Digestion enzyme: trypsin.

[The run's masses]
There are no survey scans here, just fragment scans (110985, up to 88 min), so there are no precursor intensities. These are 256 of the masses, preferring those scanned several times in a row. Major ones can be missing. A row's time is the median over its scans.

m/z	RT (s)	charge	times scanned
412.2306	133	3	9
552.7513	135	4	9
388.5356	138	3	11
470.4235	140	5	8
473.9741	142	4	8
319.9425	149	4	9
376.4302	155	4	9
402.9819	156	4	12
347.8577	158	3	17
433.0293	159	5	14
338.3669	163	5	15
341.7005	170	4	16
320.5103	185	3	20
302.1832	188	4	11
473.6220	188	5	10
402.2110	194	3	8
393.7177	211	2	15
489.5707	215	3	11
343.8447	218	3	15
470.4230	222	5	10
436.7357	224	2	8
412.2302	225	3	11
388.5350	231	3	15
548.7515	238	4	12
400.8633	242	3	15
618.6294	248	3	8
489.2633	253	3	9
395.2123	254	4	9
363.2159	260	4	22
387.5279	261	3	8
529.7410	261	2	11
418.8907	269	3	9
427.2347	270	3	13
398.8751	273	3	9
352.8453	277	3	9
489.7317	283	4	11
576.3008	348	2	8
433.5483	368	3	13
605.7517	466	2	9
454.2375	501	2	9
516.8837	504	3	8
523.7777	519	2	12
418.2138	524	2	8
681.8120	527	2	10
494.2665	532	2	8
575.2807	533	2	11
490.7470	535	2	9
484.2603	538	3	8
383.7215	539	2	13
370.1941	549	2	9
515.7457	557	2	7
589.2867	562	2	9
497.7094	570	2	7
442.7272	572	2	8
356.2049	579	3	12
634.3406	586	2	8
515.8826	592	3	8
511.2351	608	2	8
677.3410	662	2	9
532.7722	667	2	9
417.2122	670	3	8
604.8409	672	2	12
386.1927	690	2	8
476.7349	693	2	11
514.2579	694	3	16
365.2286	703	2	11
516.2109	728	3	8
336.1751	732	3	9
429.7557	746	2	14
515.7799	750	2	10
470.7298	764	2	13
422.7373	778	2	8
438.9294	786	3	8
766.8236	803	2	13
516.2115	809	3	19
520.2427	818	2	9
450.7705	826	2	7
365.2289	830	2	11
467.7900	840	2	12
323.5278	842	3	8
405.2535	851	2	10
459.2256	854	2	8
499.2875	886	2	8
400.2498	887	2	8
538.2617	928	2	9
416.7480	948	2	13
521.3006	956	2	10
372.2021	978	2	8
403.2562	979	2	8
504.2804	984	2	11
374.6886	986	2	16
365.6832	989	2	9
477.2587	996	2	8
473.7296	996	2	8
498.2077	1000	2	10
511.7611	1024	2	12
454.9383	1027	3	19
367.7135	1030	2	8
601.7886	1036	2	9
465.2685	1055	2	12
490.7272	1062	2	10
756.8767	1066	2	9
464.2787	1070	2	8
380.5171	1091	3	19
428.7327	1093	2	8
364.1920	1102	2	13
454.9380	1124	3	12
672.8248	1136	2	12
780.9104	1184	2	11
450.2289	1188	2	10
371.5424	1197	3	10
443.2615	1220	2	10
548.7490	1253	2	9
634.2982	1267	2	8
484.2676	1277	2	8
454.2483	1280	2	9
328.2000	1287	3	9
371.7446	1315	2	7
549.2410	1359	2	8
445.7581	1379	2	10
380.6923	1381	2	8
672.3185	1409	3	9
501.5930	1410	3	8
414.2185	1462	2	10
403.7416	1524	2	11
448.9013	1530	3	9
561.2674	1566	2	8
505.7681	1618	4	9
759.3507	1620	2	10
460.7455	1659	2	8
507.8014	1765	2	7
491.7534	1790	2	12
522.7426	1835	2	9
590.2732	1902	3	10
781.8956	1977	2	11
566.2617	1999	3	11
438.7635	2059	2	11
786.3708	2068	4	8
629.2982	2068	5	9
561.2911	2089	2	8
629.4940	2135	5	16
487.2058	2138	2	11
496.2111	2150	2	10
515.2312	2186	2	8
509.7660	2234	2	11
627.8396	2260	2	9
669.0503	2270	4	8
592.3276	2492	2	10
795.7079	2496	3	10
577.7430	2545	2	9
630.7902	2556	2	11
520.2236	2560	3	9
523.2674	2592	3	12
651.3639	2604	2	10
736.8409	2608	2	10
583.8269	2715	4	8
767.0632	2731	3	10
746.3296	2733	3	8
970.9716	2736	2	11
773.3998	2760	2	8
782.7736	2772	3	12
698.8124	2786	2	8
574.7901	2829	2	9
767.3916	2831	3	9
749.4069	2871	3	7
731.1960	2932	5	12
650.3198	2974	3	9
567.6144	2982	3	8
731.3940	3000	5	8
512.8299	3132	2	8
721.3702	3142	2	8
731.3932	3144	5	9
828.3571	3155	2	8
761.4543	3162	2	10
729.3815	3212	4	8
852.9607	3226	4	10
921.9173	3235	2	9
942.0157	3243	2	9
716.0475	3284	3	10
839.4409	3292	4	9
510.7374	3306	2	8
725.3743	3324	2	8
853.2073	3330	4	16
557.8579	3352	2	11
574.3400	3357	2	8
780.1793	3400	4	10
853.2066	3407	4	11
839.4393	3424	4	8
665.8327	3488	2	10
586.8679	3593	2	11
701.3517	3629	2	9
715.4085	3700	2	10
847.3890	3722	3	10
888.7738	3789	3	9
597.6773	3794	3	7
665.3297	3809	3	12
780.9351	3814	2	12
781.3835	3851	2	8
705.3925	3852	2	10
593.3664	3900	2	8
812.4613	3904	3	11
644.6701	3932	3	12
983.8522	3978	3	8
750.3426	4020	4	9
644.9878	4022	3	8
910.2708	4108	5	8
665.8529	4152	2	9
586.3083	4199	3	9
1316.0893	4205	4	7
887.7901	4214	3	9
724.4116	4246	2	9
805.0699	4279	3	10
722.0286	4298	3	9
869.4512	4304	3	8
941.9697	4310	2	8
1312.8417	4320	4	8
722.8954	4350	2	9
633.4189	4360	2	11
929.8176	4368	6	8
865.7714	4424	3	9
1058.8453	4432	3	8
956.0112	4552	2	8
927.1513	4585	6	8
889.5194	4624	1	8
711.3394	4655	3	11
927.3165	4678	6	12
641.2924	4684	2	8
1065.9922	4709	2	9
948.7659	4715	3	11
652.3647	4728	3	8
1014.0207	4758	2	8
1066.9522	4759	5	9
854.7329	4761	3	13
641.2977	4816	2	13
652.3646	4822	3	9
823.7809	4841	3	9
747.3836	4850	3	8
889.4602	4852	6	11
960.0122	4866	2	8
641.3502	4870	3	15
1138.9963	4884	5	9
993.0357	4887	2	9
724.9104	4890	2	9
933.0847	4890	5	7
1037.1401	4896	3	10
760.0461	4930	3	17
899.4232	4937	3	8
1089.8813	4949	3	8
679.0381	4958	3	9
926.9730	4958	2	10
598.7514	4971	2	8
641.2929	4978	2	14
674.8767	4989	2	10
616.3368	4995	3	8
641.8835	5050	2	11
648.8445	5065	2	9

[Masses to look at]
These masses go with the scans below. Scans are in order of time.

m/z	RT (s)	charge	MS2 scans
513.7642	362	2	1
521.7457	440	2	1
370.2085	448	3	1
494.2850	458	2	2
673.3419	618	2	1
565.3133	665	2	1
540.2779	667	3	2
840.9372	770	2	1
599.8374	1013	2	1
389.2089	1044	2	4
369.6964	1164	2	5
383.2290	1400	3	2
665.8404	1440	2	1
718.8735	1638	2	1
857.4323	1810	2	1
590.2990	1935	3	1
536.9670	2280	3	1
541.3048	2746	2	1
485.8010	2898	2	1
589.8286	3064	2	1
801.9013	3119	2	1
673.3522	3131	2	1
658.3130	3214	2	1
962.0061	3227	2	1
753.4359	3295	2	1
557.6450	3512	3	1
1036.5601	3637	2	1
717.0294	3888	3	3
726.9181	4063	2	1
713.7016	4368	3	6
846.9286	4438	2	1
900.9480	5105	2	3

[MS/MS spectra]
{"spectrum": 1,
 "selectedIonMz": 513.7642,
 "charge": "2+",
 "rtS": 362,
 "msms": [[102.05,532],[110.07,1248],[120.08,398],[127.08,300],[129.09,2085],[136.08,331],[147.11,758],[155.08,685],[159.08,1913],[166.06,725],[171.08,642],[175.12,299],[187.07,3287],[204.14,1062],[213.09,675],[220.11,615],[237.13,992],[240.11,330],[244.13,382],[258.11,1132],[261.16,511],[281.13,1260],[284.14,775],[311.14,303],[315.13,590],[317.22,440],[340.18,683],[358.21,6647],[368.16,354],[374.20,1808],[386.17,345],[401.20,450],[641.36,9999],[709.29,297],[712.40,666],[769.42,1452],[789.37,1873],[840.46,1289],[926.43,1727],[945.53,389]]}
Peptide: GEAGAP[Oxidation]GIPGGK
Estimated confidence: possible
Other candidates: GEAGAPGIP[Oxidation]GGK (unlikely)
Interpreted peaks (top candidate):
E immonium 102.05
internal PG 155.08
a(2)+ 159.08
b(2)+ 187.07
y(2)+ 204.14
y(3)-NH3+ 244.13
b(3)+ 258.11
y(3)+ 261.16
b(4)+ 315.13
y(4)+ 358.21
b(5)-H2O+ 368.16
b(5)+ 386.17
y(7)+ 641.36
y(8)+ 712.40
y(9)+ 769.42
y(10)+ 840.46

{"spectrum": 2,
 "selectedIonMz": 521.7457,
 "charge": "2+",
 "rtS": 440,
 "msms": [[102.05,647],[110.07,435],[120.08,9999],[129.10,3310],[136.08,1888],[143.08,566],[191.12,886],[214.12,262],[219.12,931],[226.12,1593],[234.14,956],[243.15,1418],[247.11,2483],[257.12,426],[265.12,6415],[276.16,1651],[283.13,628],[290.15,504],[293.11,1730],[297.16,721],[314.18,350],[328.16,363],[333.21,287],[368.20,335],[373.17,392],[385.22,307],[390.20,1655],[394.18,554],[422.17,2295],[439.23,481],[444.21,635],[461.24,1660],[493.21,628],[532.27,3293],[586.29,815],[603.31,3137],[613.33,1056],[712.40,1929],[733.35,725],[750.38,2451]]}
Peptide: EYFAAANKE
Estimated confidence: confident
Interpreted peaks:
a(1)+ 102.05
F immonium 120.08
Y immonium 136.08
internal AAA 214.12
internal NK 243.15
internal AAN 257.12
a(2)+ 265.12
y(2)+ 276.16
internal FAA 290.15
b(2)+ 293.11
internal ANK 314.18
internal AAAN 328.16
y(3)-NH3+ 373.17
internal AANK 385.22
y(3)+ 390.20
b(3)-H2O+ 422.17
y(4)-NH3+ 444.21
y(4)+ 461.24
b(4)-H2O+ 493.21
y(5)+ 532.27
y(6)-NH3+ 586.29
y(6)+ 603.31
y(7)-NH3+ 733.35
y(7)+ 750.38

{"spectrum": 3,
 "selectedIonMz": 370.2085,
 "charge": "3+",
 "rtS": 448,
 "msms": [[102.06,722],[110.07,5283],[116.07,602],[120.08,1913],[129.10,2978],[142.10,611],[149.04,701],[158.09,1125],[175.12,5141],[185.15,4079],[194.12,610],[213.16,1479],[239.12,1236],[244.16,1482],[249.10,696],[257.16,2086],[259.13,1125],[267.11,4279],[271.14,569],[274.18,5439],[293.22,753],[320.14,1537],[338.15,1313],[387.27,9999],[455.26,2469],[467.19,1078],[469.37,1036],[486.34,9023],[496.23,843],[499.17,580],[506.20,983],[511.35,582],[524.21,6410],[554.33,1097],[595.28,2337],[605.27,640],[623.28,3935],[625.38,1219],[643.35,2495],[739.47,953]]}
Peptide: HEAEGVVIVR
Estimated confidence: confident
Interpreted peaks:
E immonium 102.06
H immonium 110.07
y(1)-NH3+ 158.09
y(1)+ 175.12
b(2)-H2O+ 249.10
y(2)-NH3+ 257.16
b(2)+ 267.11
y(2)+ 274.18
b(3)-H2O+ 320.14
b(3)+ 338.15
y(3)+ 387.27
b(4)+ 467.19
y(4)+ 486.34
b(5)-H2O+ 506.20
b(5)+ 524.21
a(6)+ 595.28
b(6)-H2O+ 605.27
b(6)+ 623.28

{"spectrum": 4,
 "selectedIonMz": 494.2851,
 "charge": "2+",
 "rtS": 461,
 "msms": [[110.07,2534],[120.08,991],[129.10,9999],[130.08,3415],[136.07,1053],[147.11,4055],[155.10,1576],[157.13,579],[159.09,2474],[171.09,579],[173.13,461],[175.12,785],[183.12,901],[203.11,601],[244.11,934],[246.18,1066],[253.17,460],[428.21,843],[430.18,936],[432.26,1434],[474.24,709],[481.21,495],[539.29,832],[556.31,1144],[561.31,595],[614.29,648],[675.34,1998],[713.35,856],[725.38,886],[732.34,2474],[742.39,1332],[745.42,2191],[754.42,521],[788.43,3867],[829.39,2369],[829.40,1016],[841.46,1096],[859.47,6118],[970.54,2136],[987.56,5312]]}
Peptide: KAINEWVK
Estimated confidence: confident
Interpreted peaks:
y(1)-H2O+ 129.10
y(1)+ 147.11
W immonium 159.09
y(2)+ 246.18
internal AINE 428.21
y(3)+ 432.26
b(5)-NH3+ 539.29
b(5)+ 556.31
y(4)+ 561.31
y(5)+ 675.34
b(6)+ 742.39
y(6)+ 788.43
b(7)+ 841.46
y(7)+ 859.47
precursor+ 987.56

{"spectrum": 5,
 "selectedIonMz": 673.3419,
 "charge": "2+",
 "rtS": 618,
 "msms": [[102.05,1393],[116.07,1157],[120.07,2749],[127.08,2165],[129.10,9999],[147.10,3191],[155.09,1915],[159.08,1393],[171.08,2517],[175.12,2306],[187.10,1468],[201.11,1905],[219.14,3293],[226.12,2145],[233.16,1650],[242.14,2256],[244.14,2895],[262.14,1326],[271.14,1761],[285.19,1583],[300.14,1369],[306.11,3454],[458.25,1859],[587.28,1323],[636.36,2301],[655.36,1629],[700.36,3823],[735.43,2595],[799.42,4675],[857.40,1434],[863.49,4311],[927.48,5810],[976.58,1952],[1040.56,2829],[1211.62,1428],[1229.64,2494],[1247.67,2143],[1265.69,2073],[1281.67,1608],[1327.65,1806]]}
Peptide: SAM[Oxidation]IQVLM[Oxidation]AGHR
Estimated confidence: confident
Interpreted peaks:
y(1)+ 175.12
b(3)+ 306.11
y(5)+ 587.28
y(6)+ 700.36
y(7)-CH4SO+ 735.43
y(7)+ 799.42
y(8)-CH4SO+ 863.49
y(8)+ 927.48
y(9)+ 1040.56

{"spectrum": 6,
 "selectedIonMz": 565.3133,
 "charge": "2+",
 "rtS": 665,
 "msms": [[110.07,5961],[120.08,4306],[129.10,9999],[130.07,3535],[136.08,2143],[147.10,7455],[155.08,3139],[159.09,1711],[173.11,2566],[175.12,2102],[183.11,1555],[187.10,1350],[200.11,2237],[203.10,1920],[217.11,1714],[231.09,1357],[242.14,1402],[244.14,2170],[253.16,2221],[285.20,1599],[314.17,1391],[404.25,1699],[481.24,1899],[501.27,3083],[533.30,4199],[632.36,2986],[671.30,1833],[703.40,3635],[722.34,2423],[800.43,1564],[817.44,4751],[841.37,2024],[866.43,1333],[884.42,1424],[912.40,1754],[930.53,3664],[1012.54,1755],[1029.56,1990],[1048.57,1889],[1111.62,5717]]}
Peptide: QALNAVEGTVK
Estimated confidence: confident
Interpreted peaks:
y(4)+ 404.25
b(5)-NH3+ 481.24
y(5)+ 533.30
y(6)+ 632.36
y(7)+ 703.40
y(8)-NH3+ 800.43
y(8)+ 817.44
y(9)+ 930.53

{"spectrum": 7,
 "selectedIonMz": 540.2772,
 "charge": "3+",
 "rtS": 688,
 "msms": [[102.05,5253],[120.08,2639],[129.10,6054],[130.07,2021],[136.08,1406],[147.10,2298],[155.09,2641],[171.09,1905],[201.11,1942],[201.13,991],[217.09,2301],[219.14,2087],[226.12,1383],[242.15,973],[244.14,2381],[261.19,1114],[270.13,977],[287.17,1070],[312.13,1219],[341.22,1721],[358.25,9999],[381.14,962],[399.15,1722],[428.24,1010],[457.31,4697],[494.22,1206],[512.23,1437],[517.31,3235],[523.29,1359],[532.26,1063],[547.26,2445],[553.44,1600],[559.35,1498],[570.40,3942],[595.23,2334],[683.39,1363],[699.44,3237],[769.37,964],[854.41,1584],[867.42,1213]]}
Peptide: no reliable match

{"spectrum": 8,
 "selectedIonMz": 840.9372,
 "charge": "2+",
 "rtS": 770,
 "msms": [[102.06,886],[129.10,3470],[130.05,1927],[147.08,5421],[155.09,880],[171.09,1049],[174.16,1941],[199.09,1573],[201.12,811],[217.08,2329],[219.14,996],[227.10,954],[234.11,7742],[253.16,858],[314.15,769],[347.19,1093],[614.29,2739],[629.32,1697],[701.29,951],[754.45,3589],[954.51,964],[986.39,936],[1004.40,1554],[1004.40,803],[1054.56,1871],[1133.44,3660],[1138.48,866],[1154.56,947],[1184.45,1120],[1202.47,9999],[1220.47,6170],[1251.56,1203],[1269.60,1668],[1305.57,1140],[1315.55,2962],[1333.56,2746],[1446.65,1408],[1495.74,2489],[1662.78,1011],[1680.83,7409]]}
Peptide: YIIHAEPIDPNDKR
Estimated confidence: possible
Other candidates: ETPAKRDHSEELIR (unlikely)
Interpreted peaks (top candidate):
E immonium 102.06
y(8)+ 954.51
y(10)+ 1154.56

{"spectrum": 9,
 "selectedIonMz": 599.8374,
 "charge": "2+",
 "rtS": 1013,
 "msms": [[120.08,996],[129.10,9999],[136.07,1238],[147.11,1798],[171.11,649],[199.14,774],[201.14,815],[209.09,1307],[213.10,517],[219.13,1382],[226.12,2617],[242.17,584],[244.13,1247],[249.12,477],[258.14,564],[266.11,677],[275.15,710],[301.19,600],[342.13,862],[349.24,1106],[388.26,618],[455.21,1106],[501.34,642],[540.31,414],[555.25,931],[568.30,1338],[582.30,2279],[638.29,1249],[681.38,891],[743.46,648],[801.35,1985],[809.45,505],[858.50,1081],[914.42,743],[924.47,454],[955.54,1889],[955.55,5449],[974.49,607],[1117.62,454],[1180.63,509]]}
Peptide: DKPDEILLQK
Estimated confidence: confident
Interpreted peaks:
y(1)-H2O+ 129.10
b(2)-H2O+ 226.12
b(2)+ 244.13
internal PDE 342.13
y(3)+ 388.26
internal PDEI 455.21
y(4)+ 501.34
internal PDEIL 568.30
internal PDEILL 681.38
y(7)+ 858.50
y(8)+ 955.55

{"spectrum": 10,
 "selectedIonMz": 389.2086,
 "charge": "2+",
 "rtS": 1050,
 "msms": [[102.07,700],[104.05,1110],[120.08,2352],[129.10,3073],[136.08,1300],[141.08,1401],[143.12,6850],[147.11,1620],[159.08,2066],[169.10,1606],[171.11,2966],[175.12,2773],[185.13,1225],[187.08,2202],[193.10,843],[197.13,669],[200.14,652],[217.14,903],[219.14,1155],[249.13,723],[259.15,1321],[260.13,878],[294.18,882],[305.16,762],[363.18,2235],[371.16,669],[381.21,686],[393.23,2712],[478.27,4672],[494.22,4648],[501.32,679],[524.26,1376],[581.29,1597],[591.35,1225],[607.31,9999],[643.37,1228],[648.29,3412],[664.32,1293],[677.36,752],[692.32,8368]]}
Peptide: AVLMMGR
Estimated confidence: probable
Interpreted peaks:
M immonium 104.05
a(2)+ 143.12
b(2)+ 171.11
y(1)+ 175.12
y(3)+ 363.18
y(4)+ 494.22
y(5)+ 607.31

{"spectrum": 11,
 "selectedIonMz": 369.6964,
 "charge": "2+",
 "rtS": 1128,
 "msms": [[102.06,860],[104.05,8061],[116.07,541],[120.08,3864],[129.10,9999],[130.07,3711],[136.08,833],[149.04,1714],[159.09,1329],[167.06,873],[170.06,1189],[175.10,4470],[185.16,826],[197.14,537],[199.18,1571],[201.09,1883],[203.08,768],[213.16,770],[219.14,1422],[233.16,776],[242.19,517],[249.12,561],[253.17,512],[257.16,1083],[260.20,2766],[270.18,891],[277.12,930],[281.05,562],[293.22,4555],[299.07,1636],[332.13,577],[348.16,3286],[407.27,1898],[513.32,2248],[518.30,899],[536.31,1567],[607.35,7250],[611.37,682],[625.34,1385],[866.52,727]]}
Peptide: MAGFLTV
Estimated confidence: likely
Interpreted peaks:
M immonium 104.05
F immonium 120.08
b(2)+ 203.08
y(2)+ 219.14
y(5)-H2O+ 518.30
y(5)+ 536.31
y(6)+ 607.35

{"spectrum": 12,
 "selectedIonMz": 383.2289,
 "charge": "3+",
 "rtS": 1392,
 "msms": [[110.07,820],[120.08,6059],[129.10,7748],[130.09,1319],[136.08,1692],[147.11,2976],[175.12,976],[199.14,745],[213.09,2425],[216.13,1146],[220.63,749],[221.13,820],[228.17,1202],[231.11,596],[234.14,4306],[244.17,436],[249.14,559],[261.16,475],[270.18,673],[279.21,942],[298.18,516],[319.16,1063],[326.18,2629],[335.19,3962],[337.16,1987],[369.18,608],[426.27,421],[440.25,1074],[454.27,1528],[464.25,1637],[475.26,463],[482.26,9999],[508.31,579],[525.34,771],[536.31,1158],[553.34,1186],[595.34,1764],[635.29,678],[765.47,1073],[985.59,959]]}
Peptide: VKPDILFTSK
Estimated confidence: confident
Interpreted peaks:
F immonium 120.08
y(1)-H2O+ 129.10
y(1)-NH3+ 130.09
y(1)+ 147.11
internal PD 213.09
y(2)-H2O+ 216.13
b(4)++ 220.63
y(2)+ 234.14
internal LF 261.16
y(5)++ 298.18
y(3)+ 335.19
b(4)+ 440.25
internal KPDI 454.27
y(4)-H2O+ 464.25
y(4)+ 482.26
a(5)+ 525.34
b(5)-NH3+ 536.31
b(5)+ 553.34
y(5)+ 595.34

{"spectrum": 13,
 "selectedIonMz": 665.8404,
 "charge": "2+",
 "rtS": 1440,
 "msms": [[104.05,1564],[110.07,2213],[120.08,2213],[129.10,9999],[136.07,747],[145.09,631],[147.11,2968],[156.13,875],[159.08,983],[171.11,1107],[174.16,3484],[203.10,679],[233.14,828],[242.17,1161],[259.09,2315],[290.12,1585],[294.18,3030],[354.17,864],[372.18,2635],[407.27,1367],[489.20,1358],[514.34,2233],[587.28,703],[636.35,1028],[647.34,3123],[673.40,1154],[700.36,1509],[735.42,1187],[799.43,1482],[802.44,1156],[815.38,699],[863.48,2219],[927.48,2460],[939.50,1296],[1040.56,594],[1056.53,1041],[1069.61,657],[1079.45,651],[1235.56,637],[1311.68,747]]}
Peptide: SAMIQVLM[Oxidation]AGHR via the M+1 peak
Estimated confidence: likely
Interpreted peaks:
M immonium 104.05
H immonium 110.07
b(3)+ 290.12
y(5)+ 587.28
y(6)+ 700.36
y(7)-CH4SO+ 735.42
y(7)+ 799.43
y(8)-CH4SO+ 863.48
y(8)+ 927.48
y(9)+ 1040.56

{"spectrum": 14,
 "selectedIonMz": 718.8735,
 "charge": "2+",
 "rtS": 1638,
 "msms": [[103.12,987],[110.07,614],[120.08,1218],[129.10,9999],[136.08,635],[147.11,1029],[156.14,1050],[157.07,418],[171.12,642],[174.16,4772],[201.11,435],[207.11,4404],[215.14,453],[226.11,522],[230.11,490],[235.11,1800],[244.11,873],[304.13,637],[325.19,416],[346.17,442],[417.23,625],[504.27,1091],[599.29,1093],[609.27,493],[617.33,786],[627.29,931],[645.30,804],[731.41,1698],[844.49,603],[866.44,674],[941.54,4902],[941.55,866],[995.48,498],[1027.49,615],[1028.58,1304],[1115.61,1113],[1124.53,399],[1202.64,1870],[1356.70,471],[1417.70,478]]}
Peptide: SFSSSPINLSAQAK
Estimated confidence: confident
Interpreted peaks:
F immonium 120.08
y(1)-H2O+ 129.10
a(2)+ 207.11
b(2)+ 235.11
b(3)-H2O+ 304.13
internal PIN 325.19
y(5)+ 504.27
y(7)+ 731.41
y(8)+ 844.49
y(9)+ 941.54
y(10)+ 1028.58
y(11)+ 1115.61
y(12)+ 1202.64

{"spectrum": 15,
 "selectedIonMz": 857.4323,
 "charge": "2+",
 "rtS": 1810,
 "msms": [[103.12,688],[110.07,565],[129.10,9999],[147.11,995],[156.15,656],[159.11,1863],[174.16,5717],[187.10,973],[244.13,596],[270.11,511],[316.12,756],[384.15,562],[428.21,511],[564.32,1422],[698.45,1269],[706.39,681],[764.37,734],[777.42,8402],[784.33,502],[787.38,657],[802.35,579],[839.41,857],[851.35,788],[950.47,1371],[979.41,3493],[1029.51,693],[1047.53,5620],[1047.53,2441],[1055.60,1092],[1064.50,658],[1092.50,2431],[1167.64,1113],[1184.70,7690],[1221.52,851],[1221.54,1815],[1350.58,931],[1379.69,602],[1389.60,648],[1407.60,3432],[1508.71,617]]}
Peptide: unidentified

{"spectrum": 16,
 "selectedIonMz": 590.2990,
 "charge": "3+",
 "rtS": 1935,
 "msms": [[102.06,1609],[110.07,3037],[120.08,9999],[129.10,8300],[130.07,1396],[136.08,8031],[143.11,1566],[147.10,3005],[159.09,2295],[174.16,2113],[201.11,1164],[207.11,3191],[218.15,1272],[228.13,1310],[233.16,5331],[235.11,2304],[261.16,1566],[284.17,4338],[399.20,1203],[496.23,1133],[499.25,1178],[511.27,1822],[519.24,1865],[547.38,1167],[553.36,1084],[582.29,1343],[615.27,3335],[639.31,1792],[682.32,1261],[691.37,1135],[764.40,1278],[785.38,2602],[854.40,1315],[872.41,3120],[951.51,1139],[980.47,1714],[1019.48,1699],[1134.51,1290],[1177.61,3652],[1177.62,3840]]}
Peptide: YALNEPEEALEAYKK via the M+1 peak
Estimated confidence: possible
Interpreted peaks:
E immonium 102.06
y(1)-H2O+ 129.10
Y immonium 136.08
a(2)+ 207.11
b(2)+ 235.11
y(8)+ 951.51
y(10)+ 1177.61

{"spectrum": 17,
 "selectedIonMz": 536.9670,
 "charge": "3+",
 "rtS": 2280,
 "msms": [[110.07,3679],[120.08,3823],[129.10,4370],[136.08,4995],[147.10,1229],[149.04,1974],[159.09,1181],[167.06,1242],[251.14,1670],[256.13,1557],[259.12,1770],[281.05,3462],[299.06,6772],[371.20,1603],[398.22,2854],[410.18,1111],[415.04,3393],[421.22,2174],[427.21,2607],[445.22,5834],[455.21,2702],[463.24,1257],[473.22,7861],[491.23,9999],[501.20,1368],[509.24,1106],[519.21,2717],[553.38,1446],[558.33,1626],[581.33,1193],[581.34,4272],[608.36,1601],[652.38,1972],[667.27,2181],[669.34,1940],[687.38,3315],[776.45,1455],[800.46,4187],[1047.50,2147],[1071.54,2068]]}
Peptide: IHFPLVSYAPIHSK
Estimated confidence: probable
Interpreted peaks:
H immonium 110.07
F immonium 120.08
y(1)-H2O+ 129.10
Y immonium 136.08
y(3)+ 371.20
b(3)+ 398.22
y(5)+ 581.34
b(5)+ 608.36
y(6)+ 652.38
b(7)-H2O+ 776.45

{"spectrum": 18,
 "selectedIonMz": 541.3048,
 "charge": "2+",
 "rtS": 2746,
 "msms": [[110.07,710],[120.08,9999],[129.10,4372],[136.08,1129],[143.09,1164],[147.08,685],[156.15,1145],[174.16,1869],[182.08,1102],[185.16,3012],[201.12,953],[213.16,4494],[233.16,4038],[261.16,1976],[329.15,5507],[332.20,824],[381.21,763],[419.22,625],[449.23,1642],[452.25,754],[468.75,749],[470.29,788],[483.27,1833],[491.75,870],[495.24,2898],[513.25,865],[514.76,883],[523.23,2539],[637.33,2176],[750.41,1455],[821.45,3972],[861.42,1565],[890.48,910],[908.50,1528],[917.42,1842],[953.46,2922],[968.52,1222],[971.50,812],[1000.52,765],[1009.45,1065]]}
Peptide: IFAIANAFSK
Estimated confidence: confident
Interpreted peaks:
F immonium 120.08
y(1)-H2O+ 129.10
a(2)+ 233.16
b(2)+ 261.16
b(3)+ 332.20
y(3)+ 381.21
y(4)+ 452.25
y(6)+ 637.33
y(7)+ 750.41
y(8)+ 821.45
y(9)+ 968.52

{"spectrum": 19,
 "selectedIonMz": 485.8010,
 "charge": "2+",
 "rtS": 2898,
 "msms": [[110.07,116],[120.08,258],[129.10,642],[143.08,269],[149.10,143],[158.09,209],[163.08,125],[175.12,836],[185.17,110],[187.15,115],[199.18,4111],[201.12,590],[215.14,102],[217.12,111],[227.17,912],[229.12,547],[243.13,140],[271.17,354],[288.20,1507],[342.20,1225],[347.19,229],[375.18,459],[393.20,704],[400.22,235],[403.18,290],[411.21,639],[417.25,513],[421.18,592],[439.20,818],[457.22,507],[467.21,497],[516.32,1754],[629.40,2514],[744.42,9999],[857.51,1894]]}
Peptide: LIDIVELR
Estimated confidence: possible
Other candidates: LLDIVELR (possible)
Interpreted peaks (top candidate):
y(1)-NH3+ 158.09
y(1)+ 175.12
a(2)+ 199.18
internal EL-CO 215.14
b(2)+ 227.17
internal ID 229.12
internal EL 243.13
y(2)+ 288.20
b(3)+ 342.20
y(3)-NH3+ 400.22
y(3)+ 417.25
y(4)+ 516.32
y(5)+ 629.40
y(6)+ 744.42
y(7)+ 857.51

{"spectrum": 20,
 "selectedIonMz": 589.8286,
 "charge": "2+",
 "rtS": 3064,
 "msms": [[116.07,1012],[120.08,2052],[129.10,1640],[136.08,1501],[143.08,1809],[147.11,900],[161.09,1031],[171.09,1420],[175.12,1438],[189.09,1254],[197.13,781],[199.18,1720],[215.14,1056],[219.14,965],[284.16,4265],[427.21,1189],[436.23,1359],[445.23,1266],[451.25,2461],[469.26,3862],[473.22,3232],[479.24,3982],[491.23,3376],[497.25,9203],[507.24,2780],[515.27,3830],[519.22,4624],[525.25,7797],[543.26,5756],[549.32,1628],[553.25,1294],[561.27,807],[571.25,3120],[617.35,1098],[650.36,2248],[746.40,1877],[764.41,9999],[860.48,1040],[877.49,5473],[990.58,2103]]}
Peptide: STLINTLFNR
Estimated confidence: confident
Interpreted peaks:
F immonium 120.08
a(2)+ 161.09
y(1)+ 175.12
b(2)+ 189.09
b(3)-H2O+ 284.16
y(3)+ 436.23
y(4)+ 549.32
y(5)+ 650.36
y(6)-H2O+ 746.40
y(6)+ 764.41
y(7)-NH3+ 860.48
y(7)+ 877.49
y(8)+ 990.58

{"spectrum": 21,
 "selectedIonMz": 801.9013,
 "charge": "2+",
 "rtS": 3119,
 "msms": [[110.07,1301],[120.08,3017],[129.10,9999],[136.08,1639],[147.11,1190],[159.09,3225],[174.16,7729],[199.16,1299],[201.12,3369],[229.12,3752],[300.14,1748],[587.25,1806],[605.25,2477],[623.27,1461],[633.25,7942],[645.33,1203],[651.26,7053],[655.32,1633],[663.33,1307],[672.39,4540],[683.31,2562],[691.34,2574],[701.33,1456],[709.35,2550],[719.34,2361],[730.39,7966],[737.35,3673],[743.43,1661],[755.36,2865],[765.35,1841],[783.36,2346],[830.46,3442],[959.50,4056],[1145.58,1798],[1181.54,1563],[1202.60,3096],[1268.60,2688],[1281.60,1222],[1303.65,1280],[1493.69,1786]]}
Peptide: DLATGWESAPIDSLK
Estimated confidence: confident
Interpreted peaks:
y(1)-H2O+ 129.10
y(1)+ 147.11
W immonium 159.09
a(2)+ 201.12
b(2)+ 229.12
y(6)+ 672.39
y(7)+ 743.43
y(8)+ 830.46
y(9)+ 959.50
y(10)+ 1145.58
y(11)+ 1202.60
y(12)+ 1303.65

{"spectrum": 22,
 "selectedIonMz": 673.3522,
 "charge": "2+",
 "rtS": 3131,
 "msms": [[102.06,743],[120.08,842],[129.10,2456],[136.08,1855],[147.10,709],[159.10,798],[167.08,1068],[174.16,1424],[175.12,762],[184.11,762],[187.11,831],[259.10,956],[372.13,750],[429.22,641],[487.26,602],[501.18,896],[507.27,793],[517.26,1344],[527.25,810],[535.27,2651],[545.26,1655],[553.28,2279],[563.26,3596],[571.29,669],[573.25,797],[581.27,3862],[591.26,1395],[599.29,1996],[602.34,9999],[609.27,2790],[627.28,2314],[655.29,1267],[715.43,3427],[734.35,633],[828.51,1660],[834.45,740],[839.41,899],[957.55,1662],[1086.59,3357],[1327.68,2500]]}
Peptide: QMEEIIWQLR
Estimated confidence: confident
Interpreted peaks:
E immonium 102.06
y(1)+ 175.12
y(4)+ 602.34
y(5)+ 715.43
y(6)+ 828.51
y(7)+ 957.55
y(8)+ 1086.59

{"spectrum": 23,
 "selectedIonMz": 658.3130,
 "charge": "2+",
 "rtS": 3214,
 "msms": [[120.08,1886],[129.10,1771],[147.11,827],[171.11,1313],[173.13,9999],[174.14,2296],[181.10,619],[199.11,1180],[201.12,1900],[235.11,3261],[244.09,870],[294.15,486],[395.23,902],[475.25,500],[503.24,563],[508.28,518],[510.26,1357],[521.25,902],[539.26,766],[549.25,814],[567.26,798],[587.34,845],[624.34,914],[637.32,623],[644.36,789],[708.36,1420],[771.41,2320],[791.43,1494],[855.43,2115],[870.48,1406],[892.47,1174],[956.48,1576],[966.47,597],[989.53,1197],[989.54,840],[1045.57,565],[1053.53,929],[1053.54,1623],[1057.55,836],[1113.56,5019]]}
Peptide: DFPTFAELTM[Oxidation]K
Estimated confidence: confident
Interpreted peaks:
F immonium 120.08
y(1)+ 147.11
a(2)+ 235.11
y(4)+ 508.28
y(5)+ 637.32
y(6)-CH4SO+ 644.36
y(6)+ 708.36
y(7)-CH4SO+ 791.43
y(7)+ 855.43
y(8)-CH4SO+ 892.47
y(8)+ 956.48
y(9)-CH4SO+ 989.53
y(9)+ 1053.53

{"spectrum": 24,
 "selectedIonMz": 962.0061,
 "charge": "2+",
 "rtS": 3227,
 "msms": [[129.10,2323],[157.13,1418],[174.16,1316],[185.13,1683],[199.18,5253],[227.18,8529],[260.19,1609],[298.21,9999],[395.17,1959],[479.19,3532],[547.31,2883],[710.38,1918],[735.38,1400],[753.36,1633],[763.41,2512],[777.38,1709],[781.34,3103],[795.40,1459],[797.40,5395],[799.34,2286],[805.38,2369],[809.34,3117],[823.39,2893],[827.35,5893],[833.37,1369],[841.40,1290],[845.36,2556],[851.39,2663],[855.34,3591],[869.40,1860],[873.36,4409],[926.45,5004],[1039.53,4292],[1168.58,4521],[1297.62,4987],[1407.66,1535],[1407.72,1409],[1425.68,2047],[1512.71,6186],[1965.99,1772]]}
Peptide: LLALSQEELESYSAELK
Estimated confidence: confident
Interpreted peaks:
internal LA 185.13
a(2)+ 199.18
b(2)+ 227.18
y(2)+ 260.19
b(3)+ 298.21
y(5)+ 547.31
y(6)+ 710.38
y(7)+ 797.40
y(8)+ 926.45
y(9)+ 1039.53
y(10)+ 1168.58
y(11)+ 1297.62
y(12)-H2O+ 1407.66
y(12)+ 1425.68
y(13)+ 1512.71

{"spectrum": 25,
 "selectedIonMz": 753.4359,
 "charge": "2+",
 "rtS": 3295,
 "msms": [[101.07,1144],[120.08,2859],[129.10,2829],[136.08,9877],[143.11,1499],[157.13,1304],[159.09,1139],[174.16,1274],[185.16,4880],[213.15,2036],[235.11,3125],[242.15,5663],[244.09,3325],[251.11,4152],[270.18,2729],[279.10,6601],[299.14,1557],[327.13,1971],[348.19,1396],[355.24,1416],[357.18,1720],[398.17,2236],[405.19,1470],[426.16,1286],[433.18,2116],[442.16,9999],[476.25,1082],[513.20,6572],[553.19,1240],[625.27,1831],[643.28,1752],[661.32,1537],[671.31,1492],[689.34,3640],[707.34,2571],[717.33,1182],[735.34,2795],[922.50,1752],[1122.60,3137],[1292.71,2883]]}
Peptide: IVGITEDYGLLIAK via the M+1 peak
Estimated confidence: unlikely
Other candidates: LVGITEDYGLLIAK via the M+1 peak (unlikely)
Interpreted peaks (top candidate):
Y immonium 136.08
b(3)+ 270.18
y(10)+ 1122.60
y(12)+ 1292.71

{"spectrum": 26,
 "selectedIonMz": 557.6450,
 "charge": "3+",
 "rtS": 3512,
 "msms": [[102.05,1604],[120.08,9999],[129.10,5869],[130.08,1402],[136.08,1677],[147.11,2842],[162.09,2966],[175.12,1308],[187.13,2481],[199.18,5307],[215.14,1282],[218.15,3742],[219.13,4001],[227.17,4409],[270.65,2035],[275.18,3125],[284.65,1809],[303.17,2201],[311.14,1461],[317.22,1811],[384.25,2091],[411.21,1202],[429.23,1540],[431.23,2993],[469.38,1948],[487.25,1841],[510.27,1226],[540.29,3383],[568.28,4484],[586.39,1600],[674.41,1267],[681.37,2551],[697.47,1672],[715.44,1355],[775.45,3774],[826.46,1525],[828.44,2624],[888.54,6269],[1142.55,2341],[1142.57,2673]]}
Peptide: [Delta:H(2)C(2)]-IYQHLFQEGVLVAK
Estimated confidence: probable
Interpreted peaks:
E immonium 102.05
F immonium 120.08
y(1)-H2O+ 129.10
Y immonium 136.08
y(1)+ 147.11
y(2)+ 218.15
a(2)+ 275.18
b(4)++ 284.65
b(2)+ 303.17
y(3)+ 317.22
b(3)+ 431.23
a(4)+ 540.29
b(4)+ 568.28
y(6)+ 586.39
b(5)+ 681.37
y(7)+ 715.44
y(8)-NH3+ 826.46
b(6)+ 828.44
b(9)+ 1142.57

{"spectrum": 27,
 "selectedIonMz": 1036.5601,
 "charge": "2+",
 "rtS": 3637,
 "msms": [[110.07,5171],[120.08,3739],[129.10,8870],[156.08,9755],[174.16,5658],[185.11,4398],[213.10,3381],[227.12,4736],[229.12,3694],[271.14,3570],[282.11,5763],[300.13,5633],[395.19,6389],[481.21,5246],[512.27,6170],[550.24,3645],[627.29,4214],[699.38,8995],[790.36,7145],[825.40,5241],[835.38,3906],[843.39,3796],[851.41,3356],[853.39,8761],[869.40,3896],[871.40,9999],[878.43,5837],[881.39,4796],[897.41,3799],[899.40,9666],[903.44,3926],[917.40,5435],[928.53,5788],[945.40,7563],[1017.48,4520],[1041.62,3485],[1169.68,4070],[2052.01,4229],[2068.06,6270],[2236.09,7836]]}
Peptide: DPSLVDYIQITKPIYVAH
Estimated confidence: probable
Interpreted peaks:
H immonium 110.07
b(3)-H2O+ 282.11
b(4)-H2O+ 395.19
b(5)+ 512.27
b(6)+ 627.29
y(6)+ 699.38
b(7)+ 790.36
b(8)+ 903.44
y(8)+ 928.53
y(9)+ 1041.62
y(10)+ 1169.68

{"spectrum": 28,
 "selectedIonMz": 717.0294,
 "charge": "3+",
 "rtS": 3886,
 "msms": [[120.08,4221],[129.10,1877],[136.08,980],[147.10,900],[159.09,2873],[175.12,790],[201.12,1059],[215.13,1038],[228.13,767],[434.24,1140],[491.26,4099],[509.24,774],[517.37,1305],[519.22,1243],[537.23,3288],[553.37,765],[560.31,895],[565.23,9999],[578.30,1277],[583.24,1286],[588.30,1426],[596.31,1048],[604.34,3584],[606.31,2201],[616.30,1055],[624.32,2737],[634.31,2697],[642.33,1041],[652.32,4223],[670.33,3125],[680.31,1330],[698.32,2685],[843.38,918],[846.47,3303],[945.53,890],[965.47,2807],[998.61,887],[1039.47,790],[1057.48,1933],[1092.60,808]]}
Peptide: QANLTAEDVDFVEIIGGTTR
Estimated confidence: probable
Interpreted peaks:
F immonium 120.08
y(1)+ 175.12
internal IGG 228.13
y(4)+ 434.24
y(5)+ 491.26
y(6)+ 604.34
b(8)+ 843.38
y(8)+ 846.47
y(9)+ 945.53
b(10)-H2O+ 1039.47
b(10)+ 1057.48
y(10)+ 1092.60

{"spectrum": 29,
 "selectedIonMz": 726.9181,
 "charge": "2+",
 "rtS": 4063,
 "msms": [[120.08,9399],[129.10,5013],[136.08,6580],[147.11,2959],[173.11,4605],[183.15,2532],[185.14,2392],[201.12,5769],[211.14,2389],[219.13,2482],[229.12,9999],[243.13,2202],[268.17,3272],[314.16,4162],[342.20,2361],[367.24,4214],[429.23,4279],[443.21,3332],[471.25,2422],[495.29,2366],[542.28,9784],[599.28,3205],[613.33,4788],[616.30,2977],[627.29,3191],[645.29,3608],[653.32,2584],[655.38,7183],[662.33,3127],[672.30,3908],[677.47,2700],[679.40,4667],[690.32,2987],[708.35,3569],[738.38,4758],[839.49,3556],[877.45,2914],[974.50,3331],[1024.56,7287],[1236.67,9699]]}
Peptide: VEIEAIAIQGPLVT
Estimated confidence: confident
Interpreted peaks:
y(2)+ 219.13
b(2)+ 229.12
internal GPL 268.17
b(3)+ 342.20
internal GPLV 367.24
internal EIEA 443.21
b(4)+ 471.25
b(5)+ 542.28
b(6)+ 655.38
b(8)+ 839.49
b(10)+ 1024.56

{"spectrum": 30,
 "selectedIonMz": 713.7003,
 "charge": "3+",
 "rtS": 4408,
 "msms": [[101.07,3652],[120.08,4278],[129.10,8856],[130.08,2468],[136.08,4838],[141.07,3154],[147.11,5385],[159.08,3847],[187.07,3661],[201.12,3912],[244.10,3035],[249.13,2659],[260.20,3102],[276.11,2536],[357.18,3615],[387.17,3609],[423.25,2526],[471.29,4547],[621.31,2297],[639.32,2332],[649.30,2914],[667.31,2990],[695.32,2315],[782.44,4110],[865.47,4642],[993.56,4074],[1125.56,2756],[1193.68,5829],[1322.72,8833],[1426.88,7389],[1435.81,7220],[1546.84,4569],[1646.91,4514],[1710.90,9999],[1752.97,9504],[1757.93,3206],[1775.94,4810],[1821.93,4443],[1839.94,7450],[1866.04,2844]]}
Peptide: ADLEM[Oxidation]QIESLKEELAYLK
Estimated confidence: confident
Interpreted peaks:
y(1)-NH3+ 130.08
Y immonium 136.08
y(2)+ 260.20
y(13)++ 782.44
y(7)+ 865.47
y(8)+ 993.56
y(10)+ 1193.68
y(11)+ 1322.72
y(12)+ 1435.81
y(13)-NH3+ 1546.84
y(14)-CH4SO+ 1646.91
y(14)+ 1710.90
y(15)-CH4SO+ 1775.94
y(15)-H2O+ 1821.93
y(15)+ 1839.94

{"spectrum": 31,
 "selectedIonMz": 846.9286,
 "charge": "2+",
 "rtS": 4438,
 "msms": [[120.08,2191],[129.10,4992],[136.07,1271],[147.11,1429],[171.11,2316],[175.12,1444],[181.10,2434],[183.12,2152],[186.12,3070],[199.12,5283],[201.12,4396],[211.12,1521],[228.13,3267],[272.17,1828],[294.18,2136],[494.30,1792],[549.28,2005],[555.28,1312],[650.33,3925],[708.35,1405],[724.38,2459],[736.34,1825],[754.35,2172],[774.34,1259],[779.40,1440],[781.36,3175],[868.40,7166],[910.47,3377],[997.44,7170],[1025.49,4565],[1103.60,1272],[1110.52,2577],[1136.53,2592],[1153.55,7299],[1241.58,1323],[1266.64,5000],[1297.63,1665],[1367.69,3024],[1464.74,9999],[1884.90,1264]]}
Peptide: EVPTIQDWTESFLK
Estimated confidence: confident
Interpreted peaks:
F immonium 120.08
y(1)-H2O+ 129.10
y(1)+ 147.11
a(2)+ 201.12
y(4)+ 494.30
internal PTIQD 555.28
y(7)+ 910.47
y(8)+ 1025.49
y(9)-NH3+ 1136.53
y(9)+ 1153.55
y(10)+ 1266.64
y(11)+ 1367.69
y(12)+ 1464.74

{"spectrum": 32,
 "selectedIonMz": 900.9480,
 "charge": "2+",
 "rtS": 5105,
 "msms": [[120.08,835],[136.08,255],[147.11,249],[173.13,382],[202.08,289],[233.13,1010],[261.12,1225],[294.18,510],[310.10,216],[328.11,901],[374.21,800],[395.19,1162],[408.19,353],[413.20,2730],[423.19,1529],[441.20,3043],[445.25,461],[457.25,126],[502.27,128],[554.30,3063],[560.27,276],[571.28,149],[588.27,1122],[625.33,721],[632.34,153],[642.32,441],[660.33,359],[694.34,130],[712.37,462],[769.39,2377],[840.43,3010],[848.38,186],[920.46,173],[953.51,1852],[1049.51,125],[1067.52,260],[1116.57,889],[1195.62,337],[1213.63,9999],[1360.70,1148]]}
Peptide: [Gln->pyro-Glu]-QESLFPYLAGSAPYFK
Estimated confidence: confident
Interpreted peaks:
F immonium 120.08
Y immonium 136.08
y(1)+ 147.11
internal PY 261.12
y(2)+ 294.18
b(3)-H2O+ 310.10
b(3)+ 328.11
internal PYL 374.21
internal FPY 408.19
a(4)+ 413.20
b(4)-H2O+ 423.19
b(4)+ 441.20
internal SLFP 445.25
y(3)+ 457.25
internal PYLAG 502.27
y(4)+ 554.30
a(5)+ 560.27
b(5)+ 588.27
y(5)+ 625.33
y(6)+ 712.37
y(7)+ 769.39
y(8)+ 840.43
b(7)+ 848.38
y(9)+ 953.51
y(10)+ 1116.57
y(11)-H2O+ 1195.62
y(11)+ 1213.63
y(12)+ 1360.70

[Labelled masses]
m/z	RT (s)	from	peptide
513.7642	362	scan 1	GEAGAP[Oxidation]GIPGGK (uncertain)
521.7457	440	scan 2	EYFAAANKE
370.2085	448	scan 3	HEAEGVVIVR
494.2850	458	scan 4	KAINEWVK
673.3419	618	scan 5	SAM[Oxidation]IQVLM[Oxidation]AGHR
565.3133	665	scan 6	QALNAVEGTVK
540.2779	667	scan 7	no label
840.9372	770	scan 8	YIIHAEPIDPNDKR (uncertain)
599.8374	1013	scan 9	DKPDEILLQK
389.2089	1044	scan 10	AVLMMGR
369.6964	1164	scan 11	MAGFLTV (uncertain)
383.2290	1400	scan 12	VKPDILFTSK
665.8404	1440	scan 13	SAMIQVLM[Oxidation]AGHR via the M+1 peak (uncertain)
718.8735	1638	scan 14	SFSSSPINLSAQAK
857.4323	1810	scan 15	no label
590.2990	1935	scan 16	YALNEPEEALEAYKK via the M+1 peak (uncertain)
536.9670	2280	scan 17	IHFPLVSYAPIHSK
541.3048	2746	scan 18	IFAIANAFSK
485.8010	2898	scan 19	LIDIVELR (I or L uncertain)
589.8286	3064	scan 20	STLINTLFNR
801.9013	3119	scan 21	DLATGWESAPIDSLK
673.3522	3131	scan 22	QMEEIIWQLR
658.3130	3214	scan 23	DFPTFAELTM[Oxidation]K
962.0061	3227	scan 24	LLALSQEELESYSAELK
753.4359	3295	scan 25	IVGITEDYGLLIAK via the M+1 peak (only a guess)
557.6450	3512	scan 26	[Delta:H(2)C(2)]-IYQHLFQEGVLVAK
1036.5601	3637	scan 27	DPSLVDYIQITKPIYVAH
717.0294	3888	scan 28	QANLTAEDVDFVEIIGGTTR
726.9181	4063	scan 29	VEIEAIAIQGPLVT
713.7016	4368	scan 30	ADLEM[Oxidation]QIESLKEELAYLK
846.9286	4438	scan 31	EVPTIQDWTESFLK
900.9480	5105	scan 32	[Gln->pyro-Glu]-QESLFPYLAGSAPYFK